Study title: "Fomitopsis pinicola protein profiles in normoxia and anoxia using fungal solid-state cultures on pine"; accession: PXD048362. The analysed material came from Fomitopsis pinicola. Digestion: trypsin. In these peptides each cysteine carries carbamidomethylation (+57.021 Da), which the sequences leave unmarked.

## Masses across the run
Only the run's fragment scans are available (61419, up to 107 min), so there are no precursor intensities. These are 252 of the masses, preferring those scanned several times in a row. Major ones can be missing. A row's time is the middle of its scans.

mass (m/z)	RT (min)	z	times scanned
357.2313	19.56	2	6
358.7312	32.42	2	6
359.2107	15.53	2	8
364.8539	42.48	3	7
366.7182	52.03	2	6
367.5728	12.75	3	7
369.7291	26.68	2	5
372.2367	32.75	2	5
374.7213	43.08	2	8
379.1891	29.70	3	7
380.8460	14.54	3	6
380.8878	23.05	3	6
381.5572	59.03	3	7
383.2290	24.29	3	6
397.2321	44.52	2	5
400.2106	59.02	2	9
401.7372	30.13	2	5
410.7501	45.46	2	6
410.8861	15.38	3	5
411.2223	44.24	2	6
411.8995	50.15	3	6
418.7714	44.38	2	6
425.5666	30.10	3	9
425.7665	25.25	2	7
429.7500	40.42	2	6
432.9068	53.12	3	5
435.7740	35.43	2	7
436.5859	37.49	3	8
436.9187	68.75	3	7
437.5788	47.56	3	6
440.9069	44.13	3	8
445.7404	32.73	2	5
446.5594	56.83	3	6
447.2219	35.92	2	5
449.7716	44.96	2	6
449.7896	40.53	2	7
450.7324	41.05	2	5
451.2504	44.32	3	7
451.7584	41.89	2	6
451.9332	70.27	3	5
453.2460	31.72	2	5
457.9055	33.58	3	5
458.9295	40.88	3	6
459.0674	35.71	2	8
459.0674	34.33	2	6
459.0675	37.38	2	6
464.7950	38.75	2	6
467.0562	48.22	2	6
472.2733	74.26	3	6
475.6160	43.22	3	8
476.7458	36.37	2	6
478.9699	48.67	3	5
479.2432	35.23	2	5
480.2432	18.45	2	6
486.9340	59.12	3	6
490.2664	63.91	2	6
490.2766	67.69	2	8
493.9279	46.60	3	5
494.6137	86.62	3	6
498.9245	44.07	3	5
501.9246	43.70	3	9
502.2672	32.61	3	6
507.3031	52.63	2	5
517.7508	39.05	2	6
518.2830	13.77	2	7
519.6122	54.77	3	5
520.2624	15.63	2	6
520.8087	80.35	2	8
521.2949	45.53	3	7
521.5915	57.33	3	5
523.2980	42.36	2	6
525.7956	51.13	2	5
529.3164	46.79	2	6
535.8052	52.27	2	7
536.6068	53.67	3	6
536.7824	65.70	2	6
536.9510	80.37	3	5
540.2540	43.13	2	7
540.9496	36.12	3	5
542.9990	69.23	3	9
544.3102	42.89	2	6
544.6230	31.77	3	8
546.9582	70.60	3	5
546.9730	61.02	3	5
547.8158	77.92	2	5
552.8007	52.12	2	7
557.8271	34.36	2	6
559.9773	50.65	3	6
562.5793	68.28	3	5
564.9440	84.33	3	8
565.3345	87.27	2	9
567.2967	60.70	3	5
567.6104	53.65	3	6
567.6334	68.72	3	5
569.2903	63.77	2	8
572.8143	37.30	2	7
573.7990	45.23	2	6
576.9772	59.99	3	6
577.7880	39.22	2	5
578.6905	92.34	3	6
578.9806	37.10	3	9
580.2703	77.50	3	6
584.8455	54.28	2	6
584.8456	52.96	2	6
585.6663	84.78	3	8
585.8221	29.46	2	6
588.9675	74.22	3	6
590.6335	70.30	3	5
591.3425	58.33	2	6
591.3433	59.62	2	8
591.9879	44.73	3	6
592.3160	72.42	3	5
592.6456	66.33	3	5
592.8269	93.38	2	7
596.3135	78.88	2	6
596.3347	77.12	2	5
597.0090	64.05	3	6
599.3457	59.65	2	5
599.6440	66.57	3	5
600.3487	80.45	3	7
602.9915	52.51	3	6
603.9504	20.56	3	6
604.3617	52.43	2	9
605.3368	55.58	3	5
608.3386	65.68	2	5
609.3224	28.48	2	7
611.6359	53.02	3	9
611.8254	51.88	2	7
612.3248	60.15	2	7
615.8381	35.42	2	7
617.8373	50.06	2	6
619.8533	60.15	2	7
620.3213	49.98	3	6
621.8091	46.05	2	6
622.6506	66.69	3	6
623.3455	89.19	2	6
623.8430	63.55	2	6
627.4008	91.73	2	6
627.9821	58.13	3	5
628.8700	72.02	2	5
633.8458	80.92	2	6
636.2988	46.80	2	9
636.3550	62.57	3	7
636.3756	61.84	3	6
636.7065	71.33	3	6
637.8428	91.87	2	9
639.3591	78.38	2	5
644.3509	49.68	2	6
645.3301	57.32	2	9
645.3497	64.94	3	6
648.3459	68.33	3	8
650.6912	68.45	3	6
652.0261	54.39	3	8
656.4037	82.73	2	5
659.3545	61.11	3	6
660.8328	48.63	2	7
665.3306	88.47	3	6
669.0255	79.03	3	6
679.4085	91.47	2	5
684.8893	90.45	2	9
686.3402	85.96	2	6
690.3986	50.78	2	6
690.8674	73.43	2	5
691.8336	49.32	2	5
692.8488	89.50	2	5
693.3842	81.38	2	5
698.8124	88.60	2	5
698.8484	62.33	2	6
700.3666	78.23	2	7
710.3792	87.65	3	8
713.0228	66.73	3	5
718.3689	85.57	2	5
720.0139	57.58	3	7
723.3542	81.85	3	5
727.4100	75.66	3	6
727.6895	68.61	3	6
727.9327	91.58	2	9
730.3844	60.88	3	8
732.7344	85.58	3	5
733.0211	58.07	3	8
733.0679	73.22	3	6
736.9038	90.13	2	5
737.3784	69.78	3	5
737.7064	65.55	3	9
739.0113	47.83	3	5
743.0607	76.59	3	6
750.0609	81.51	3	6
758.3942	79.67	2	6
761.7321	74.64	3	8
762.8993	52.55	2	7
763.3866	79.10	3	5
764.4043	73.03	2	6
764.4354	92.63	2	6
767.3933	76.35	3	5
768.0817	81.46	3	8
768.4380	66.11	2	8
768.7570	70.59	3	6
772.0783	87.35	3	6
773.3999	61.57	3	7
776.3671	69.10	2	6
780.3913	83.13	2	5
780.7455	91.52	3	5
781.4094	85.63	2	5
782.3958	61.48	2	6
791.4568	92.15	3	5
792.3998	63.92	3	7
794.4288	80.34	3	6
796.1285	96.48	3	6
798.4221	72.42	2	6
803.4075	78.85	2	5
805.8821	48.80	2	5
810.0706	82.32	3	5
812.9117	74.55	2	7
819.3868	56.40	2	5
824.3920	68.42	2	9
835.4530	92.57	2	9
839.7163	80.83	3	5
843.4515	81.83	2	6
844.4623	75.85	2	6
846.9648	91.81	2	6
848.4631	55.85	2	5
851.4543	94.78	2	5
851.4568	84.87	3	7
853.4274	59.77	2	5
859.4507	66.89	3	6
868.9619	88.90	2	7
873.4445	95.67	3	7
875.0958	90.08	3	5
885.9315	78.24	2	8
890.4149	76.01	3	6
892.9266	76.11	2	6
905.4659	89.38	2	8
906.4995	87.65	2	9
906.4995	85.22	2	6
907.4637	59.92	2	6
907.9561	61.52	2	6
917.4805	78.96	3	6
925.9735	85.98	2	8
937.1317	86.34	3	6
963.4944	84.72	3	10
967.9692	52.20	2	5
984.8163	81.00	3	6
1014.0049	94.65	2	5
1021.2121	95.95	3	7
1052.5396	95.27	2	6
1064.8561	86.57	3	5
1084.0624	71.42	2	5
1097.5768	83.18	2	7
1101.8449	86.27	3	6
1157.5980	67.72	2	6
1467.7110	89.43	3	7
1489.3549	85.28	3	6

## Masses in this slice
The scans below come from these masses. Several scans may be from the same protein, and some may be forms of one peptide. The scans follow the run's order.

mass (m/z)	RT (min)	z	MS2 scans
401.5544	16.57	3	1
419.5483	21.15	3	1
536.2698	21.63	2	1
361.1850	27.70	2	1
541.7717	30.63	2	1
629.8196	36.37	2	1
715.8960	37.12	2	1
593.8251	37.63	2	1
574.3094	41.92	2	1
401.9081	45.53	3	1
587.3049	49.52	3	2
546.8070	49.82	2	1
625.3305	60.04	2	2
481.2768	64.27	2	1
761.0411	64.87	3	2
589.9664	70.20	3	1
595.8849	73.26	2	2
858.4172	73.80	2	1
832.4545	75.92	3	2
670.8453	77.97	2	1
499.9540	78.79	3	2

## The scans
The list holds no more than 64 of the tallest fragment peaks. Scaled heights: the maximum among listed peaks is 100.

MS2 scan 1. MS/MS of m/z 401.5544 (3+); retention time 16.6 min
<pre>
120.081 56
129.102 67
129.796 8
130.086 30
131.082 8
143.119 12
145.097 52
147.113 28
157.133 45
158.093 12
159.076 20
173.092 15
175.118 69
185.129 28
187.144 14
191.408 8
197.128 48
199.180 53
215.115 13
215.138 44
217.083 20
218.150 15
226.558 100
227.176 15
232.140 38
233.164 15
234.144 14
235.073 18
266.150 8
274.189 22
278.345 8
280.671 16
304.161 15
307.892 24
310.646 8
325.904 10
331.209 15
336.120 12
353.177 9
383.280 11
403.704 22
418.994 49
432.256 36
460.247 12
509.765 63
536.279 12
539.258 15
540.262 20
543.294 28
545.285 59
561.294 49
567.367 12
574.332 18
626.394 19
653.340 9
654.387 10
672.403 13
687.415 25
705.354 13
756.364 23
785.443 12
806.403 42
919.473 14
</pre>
Proposed peptide: unidentified

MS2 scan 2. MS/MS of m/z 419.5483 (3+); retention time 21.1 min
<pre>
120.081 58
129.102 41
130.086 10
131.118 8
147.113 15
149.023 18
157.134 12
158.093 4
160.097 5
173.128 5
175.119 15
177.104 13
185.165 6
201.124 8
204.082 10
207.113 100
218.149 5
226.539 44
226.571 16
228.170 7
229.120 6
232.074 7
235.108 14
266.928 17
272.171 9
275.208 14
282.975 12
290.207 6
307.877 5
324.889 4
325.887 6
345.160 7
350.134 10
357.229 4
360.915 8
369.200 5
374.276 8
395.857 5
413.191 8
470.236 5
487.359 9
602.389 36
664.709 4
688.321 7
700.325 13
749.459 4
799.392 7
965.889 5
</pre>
Proposed peptide: LCAIVTEHDAK
Match confidence: probable
Peaks accounted for:
  129.102 y1-H2O
  130.086 y1-NH3
  147.113 y1
  201.124 y2-NH3
  218.149 y2
  345.160 b3
  470.236 y4
  700.325 y6
  799.392 y7

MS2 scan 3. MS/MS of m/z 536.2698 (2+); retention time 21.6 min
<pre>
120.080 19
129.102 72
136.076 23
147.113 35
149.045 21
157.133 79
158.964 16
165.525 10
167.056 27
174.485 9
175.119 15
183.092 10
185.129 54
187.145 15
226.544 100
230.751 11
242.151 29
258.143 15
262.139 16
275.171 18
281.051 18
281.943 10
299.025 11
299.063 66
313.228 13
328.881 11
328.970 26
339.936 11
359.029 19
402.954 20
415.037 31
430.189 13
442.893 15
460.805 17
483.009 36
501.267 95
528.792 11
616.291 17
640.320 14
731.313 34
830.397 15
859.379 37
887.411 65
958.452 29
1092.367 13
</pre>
Proposed peptide: LAGVDDPEQK
Match confidence: secure
Peaks accounted for:
  129.102 y1-H2O
  147.113 y1
  157.133 a2
  185.129 b2
  242.151 b3
  258.143 y2-NH3
  275.171 y2
  501.267 y4
  616.291 y5
  731.313 y6
  830.397 y7
  887.411 y8
  958.452 y9

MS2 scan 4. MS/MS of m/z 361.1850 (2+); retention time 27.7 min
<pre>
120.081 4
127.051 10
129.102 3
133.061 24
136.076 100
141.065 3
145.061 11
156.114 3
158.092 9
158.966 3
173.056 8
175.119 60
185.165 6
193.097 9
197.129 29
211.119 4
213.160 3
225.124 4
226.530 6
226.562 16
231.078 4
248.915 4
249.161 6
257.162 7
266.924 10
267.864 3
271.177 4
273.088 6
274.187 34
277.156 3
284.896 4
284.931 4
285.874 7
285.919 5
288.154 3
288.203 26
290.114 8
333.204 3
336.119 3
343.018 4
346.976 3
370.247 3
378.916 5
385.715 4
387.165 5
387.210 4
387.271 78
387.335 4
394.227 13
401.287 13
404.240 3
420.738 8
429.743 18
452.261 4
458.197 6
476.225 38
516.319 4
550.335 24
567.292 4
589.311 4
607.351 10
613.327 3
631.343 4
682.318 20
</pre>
Proposed peptide: no peptide assigned

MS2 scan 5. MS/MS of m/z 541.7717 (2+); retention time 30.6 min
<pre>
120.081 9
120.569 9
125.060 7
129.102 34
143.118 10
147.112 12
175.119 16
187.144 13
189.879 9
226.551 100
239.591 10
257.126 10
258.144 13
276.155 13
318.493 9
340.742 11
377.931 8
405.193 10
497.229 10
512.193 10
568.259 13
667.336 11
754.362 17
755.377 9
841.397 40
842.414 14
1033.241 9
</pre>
Proposed peptide: AGLSSVYEEK
Match confidence: secure
Peaks accounted for:
  129.102 y1-H2O
  147.112 y1
  258.144 y2-H2O
  276.155 y2
  405.193 y3
  568.259 y4
  667.336 y5
  754.362 y6
  841.397 y7

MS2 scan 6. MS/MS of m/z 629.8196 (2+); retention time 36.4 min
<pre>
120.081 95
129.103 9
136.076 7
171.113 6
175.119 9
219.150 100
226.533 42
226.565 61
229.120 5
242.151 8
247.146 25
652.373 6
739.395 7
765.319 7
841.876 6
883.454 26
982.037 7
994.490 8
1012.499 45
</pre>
Proposed peptide: FVEGSSYQLTK
Match confidence: probable
Peaks accounted for:
  120.081 Imm-F
  129.103 y1-H2O
  136.076 Imm-Y
  219.150 a2
  229.120 int. VE
  242.151 int. QL
  247.146 b2
  652.373 y5
  739.395 y6
  883.454 y8
  994.490 y9-H2O
  1012.499 y9

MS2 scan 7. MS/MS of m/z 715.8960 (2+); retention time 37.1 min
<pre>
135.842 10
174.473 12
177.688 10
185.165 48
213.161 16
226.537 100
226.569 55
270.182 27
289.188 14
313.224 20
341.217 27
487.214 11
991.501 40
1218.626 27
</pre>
Proposed peptide: VIGAVSGGVDSTVAAK
Match confidence: probable
Peaks accounted for:
  185.165 a2
  213.161 b2
  270.182 b3
  289.188 y3
  313.224 a4
  341.217 b4
  991.501 y11
  1218.626 y14

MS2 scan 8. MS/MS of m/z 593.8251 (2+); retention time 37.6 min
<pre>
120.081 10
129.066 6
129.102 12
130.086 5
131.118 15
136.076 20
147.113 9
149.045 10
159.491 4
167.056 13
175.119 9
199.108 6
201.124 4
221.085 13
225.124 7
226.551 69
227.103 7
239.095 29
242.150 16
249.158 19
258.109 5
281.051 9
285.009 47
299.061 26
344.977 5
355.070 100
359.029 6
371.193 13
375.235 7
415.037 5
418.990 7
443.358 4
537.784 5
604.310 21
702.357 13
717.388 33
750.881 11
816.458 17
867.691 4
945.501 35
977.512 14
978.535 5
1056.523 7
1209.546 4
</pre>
Proposed peptide: LQEVLGGDTVR
Match confidence: secure
Peaks accounted for:
  175.119 y1
  225.124 b2-NH3
  242.150 b2
  371.193 b3
  375.235 y3
  604.310 y6
  717.388 y7
  816.458 y8
  945.501 y9
  1056.523 y10-NH3

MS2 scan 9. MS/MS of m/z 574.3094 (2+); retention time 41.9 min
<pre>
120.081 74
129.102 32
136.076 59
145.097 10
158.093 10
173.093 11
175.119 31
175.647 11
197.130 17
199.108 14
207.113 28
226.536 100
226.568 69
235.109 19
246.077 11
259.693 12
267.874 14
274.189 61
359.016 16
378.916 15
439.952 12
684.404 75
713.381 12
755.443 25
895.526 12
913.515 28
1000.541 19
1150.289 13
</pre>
Proposed peptide: FSGTAPVVDVR
Match confidence: secure
Peaks accounted for:
  120.081 Imm-F
  145.097 int. TA-CO
  158.093 y1-NH3
  173.093 int. TA
  175.119 y1
  197.130 int. PV
  207.113 a2
  235.109 b2
  274.189 y2
  684.404 y6
  755.443 y7
  913.515 y9
  1000.541 y10

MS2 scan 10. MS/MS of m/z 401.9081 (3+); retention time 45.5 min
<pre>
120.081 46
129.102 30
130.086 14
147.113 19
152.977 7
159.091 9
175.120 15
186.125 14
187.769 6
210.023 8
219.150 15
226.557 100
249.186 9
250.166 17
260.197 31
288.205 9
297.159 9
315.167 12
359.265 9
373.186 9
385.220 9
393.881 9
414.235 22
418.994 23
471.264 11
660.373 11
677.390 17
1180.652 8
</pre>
Proposed peptide: GKEVIGNFVLK
Match confidence: secure
Peaks accounted for:
  120.081 Imm-F
  129.102 y1-H2O
  130.086 y1-NH3
  147.113 y1
  186.125 b2
  260.197 y2
  297.159 b3-H2O
  315.167 b3
  359.265 y3
  414.235 b4
  660.373 y6-NH3

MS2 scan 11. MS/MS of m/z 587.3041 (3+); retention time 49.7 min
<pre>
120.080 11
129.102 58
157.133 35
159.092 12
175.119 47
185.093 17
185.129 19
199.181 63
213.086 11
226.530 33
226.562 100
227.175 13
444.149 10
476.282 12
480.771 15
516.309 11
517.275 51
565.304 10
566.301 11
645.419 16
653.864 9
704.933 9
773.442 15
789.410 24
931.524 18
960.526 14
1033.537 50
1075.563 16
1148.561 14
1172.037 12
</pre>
Proposed peptide: LIENAADPGSNLFKDR
Match confidence: probable
Peaks accounted for:
  120.080 Imm-F
  175.119 y1
  199.181 a2
  227.175 b2
  517.275 y9++
  565.304 y4
  1033.537 y9
  1148.561 y10

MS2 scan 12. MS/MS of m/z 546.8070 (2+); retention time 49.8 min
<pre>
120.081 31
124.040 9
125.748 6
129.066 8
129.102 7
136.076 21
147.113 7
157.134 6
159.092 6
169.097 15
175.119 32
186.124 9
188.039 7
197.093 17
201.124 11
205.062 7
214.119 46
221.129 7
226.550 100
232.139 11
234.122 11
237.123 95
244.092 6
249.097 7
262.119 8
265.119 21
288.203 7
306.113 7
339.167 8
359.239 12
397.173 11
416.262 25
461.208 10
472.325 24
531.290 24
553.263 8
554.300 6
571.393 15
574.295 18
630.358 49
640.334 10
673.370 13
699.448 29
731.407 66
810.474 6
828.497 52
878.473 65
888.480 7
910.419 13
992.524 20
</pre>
Proposed peptide: TYEQVIALR
Match confidence: secure
Peaks accounted for:
  136.076 Imm-Y
  175.119 y1
  237.123 a2
  265.119 b2
  288.203 y2
  359.239 y3
  472.325 y4
  571.393 y5
  699.448 y6
  810.474 y7-H2O
  828.497 y7
Probably mixed in: VNFTVDQIR (2+), giving b2 214.119, y3 416.262, y4 531.290, y5 630.358, y6 731.407, y7 878.473

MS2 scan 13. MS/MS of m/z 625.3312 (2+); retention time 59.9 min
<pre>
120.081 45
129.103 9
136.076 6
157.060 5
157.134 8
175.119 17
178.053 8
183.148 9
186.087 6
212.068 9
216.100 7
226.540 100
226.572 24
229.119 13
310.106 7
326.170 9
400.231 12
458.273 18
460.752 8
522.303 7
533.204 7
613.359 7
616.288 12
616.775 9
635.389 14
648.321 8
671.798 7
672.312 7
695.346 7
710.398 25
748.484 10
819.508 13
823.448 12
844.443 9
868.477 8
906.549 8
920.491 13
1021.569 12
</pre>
Proposed peptide: NNDSAIIFTVR
Match confidence: secure
Peaks accounted for:
  120.081 Imm-F
  175.119 y1
  212.068 b2-NH3
  522.303 y4
  635.389 y5
  819.508 y7
  906.549 y8
  1021.569 y9

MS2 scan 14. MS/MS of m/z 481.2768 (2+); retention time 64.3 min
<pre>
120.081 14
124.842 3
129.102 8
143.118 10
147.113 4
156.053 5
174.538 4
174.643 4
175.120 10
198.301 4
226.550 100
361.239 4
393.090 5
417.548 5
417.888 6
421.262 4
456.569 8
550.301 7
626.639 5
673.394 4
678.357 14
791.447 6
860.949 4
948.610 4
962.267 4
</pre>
Proposed peptide: GLIQEFVR
Match confidence: secure
Peaks accounted for:
  120.081 Imm-F
  143.118 a2
  175.120 y1
  421.262 y3
  550.301 y4
  678.357 y5
  791.447 y6

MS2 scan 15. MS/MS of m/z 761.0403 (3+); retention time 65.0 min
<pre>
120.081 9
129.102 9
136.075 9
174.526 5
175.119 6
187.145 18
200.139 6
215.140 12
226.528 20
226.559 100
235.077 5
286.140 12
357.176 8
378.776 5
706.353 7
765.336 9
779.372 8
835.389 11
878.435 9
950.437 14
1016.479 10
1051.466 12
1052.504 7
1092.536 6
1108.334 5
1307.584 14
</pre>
Proposed peptide: unassigned

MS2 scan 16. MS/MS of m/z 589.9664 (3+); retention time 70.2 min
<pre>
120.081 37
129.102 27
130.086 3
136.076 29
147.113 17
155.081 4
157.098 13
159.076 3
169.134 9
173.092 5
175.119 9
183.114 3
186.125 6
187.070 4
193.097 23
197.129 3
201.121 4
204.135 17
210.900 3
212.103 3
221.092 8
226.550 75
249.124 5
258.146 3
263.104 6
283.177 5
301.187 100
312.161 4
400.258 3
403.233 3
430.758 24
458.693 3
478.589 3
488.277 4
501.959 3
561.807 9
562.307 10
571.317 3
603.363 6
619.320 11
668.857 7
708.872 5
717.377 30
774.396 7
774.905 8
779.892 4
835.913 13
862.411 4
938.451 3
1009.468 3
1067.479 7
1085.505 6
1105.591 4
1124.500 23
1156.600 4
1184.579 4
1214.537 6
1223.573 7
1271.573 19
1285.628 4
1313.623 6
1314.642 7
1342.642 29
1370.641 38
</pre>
Proposed peptide: GYNPVDFDTRPLFAR
Match confidence: secure
Peaks accounted for:
  120.081 Imm-F
  136.076 Imm-Y
  175.119 y1
  193.097 a2
  221.092 b2
  430.758 y7++
  478.589 y12+++
  488.277 y8++
  561.807 y9++
  562.307 y9++ M+1
  603.363 y5
  619.320 y10++
  668.857 y11++
  708.872 y12-NH3++
  717.377 y12++
  774.396 y13++
  1105.591 y9-NH3
Probably mixed in: VGENYRIEFDFVPGK (3+), giving y1 147.113, b2 157.098, y2 204.135, y3 301.187, y4 400.258, b10 1223.573, b11 1370.641

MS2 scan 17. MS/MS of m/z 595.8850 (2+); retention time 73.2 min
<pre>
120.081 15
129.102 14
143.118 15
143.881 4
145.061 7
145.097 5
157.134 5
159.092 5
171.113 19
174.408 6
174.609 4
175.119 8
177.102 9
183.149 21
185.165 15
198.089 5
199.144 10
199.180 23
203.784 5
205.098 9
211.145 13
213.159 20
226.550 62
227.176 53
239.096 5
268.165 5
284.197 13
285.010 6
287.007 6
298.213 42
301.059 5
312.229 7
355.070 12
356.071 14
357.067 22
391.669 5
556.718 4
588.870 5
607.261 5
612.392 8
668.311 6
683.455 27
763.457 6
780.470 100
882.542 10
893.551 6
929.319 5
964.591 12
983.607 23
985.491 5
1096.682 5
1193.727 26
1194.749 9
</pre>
Proposed peptide: LLAIPAPLVQR
Match confidence: secure
Peaks accounted for:
  175.119 y1
  199.180 a2
  227.176 b2
  298.213 b3
  612.392 y5
  763.457 y7-NH3
  780.470 y7
  893.551 y8
  964.591 y9

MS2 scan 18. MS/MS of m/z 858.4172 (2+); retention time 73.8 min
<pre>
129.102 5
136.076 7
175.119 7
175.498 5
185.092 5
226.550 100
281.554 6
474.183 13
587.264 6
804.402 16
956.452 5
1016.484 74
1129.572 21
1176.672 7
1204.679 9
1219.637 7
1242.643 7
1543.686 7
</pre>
Proposed peptide: DTQELLPDAGQEMLR
Match confidence: probable
Peaks accounted for:
  175.119 y1
  474.183 b4
  587.264 b5
  804.402 y7
  1016.484 y9
  1129.572 y10
  1242.643 y11

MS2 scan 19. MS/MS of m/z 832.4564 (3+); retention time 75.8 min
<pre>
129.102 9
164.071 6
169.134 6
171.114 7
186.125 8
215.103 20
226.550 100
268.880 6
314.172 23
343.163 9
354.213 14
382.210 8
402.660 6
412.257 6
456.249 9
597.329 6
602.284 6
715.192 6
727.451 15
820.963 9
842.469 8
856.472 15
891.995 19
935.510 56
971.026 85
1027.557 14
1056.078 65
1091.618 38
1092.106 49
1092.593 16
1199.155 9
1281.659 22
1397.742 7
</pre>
Proposed peptide: VDVAGLASAASRPTTEIEPQLTLR
Match confidence: probable
Peaks accounted for:
  171.114 int. VA
  186.125 y3-H2O++
  215.103 b2
  314.172 b3
  343.163 int. DVAG
  727.451 y6
  820.963 y14++
  891.995 y16++
  935.510 y17++
  971.026 y18++
  1027.557 y19++
  1056.078 y20++
  1397.742 b15

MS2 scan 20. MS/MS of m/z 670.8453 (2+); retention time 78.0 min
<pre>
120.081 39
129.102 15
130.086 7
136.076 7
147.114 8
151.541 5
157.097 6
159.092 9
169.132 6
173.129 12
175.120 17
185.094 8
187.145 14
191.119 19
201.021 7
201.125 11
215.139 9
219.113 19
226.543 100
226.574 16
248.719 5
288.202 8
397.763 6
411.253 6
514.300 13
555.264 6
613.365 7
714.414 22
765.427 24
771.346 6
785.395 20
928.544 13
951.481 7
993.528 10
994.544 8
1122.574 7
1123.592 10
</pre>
Proposed peptide: AFEDLGTFTLAR
Match confidence: favoured
Peaks accounted for:
  120.081 Imm-F
  175.120 y1
  191.119 a2
  219.113 b2
  765.427 y7
  993.528 y9
  1122.574 y10
Probably mixed in: SVLHSFNPSITITVPELR (3+), giving y2 288.202, y4 514.300, y5 613.365, y6 714.414, b7 785.395, y8 928.544

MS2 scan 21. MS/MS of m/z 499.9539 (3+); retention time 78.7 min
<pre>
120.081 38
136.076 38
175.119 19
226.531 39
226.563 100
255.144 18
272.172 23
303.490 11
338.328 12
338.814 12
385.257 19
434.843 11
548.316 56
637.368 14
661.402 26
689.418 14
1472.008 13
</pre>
Proposed peptide: KIFTFAELYLPR
Match confidence: secure
Peaks accounted for:
  120.081 Imm-F
  136.076 Imm-Y
  175.119 y1
  255.144 y2-NH3
  272.172 y2
  385.257 y3
  548.316 y4
  637.368 b5
  661.402 y5

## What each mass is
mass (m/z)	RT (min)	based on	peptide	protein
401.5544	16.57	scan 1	unlabelled	-
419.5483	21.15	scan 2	LCAIVTEHDAK	Tyrosine--tRNA ligase (S8DYX0)
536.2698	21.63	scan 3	LAGVDDPEQK	GMP synthase [glutamine-hydrolyzing] (S8E9L4)
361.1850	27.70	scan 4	unlabelled	-
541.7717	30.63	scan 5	AGLSSVYEEK	Glycoside hydrolase family 92 protein (S8E8T9)
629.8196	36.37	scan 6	FVEGSSYQLTK	Tyrosine--tRNA ligase (S8DYX0)
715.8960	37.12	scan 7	VIGAVSGGVDSTVAAK	GMP synthase [glutamine-hydrolyzing] (S8E9L4)
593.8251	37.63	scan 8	LQEVLGGDTVR	Tyrosine--tRNA ligase (S8DYX0)
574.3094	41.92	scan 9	FSGTAPVVDVR	Glycoside hydrolase family 92 protein (S8E8T9)
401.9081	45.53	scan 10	GKEVIGNFVLK	GMP synthase [glutamine-hydrolyzing] (S8E9L4)
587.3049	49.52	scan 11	LIENAADPGSNLFKDR	Regulator of G protein signaling superfamily (A0A165U7C8)
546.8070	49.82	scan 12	TYEQVIALR	GMP synthase [glutamine-hydrolyzing] (S8E9L4)
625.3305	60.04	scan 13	NNDSAIIFTVR	Regulator of G protein signaling superfamily (A0A165U7C8)
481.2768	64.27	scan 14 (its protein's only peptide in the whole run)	GLIQEFVR	ATP-dependent RNA helicase DRS1 (S8FSW3) (rests on one peptide)
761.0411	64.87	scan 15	unlabelled	-
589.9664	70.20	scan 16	GYNPVDFDTRPLFAR	YTH domain-containing protein (S8ELC0)
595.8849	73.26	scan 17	LLAIPAPLVQR	GMP synthase [glutamine-hydrolyzing] (S8E9L4)
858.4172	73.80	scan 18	DTQELLPDAGQEMLR	YTH domain-containing protein (S8ELC0)
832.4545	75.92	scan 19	VDVAGLASAASRPTTEIEPQLTLR	Striatin N-terminal domain-containing protein (S8EJT3)
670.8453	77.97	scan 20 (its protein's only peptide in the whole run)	AFEDLGTFTLAR (uncertain)	Uncharacterized protein (A0A165MAZ5), if the peptide is right (rests on one peptide)
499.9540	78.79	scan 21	KIFTFAELYLPR	Tyrosine--tRNA ligase (S8DYX0)

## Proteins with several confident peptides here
- Scans 2, 6, 8 and 21: 4 peptides of Tyrosine--tRNA ligase (FOMPIDRAFT_1151043, S8DYX0, Fomitopsis schrenkii). These scans cover residues 28-38, 128-138, 147-157 and 201-212 of its 448 residues.
- Scans 3, 7, 10, 12 and 17: 5 peptides of GMP synthase [glutamine-hydrolyzing] (FOMPIDRAFT_1161212, S8E9L4, Fomitopsis schrenkii). These scans cover residues 189-199, 230-245, 298-307, 404-414 and 479-487 of its 539 residues.
- Scans 5 and 9: 2 peptides of Glycoside hydrolase family 92 protein (FOMPIDRAFT_161389, S8E8T9, Fomitopsis schrenkii). These scans cover residues 285-295 and 496-505 of its 772 residues.
- Scans 11 and 13: 2 peptides of Regulator of G protein signaling superfamily (DAEQUDRAFT_660091, A0A165U7C8, Daedalea quercina). These scans cover residues 114-129 and 288-298 of its 637 residues.
- Scans 16 and 18: 2 peptides of YTH domain-containing protein (FOMPIDRAFT_1115044, S8ELC0, Fomitopsis schrenkii). These scans cover residues 517-531 and 649-663 of its 810 residues.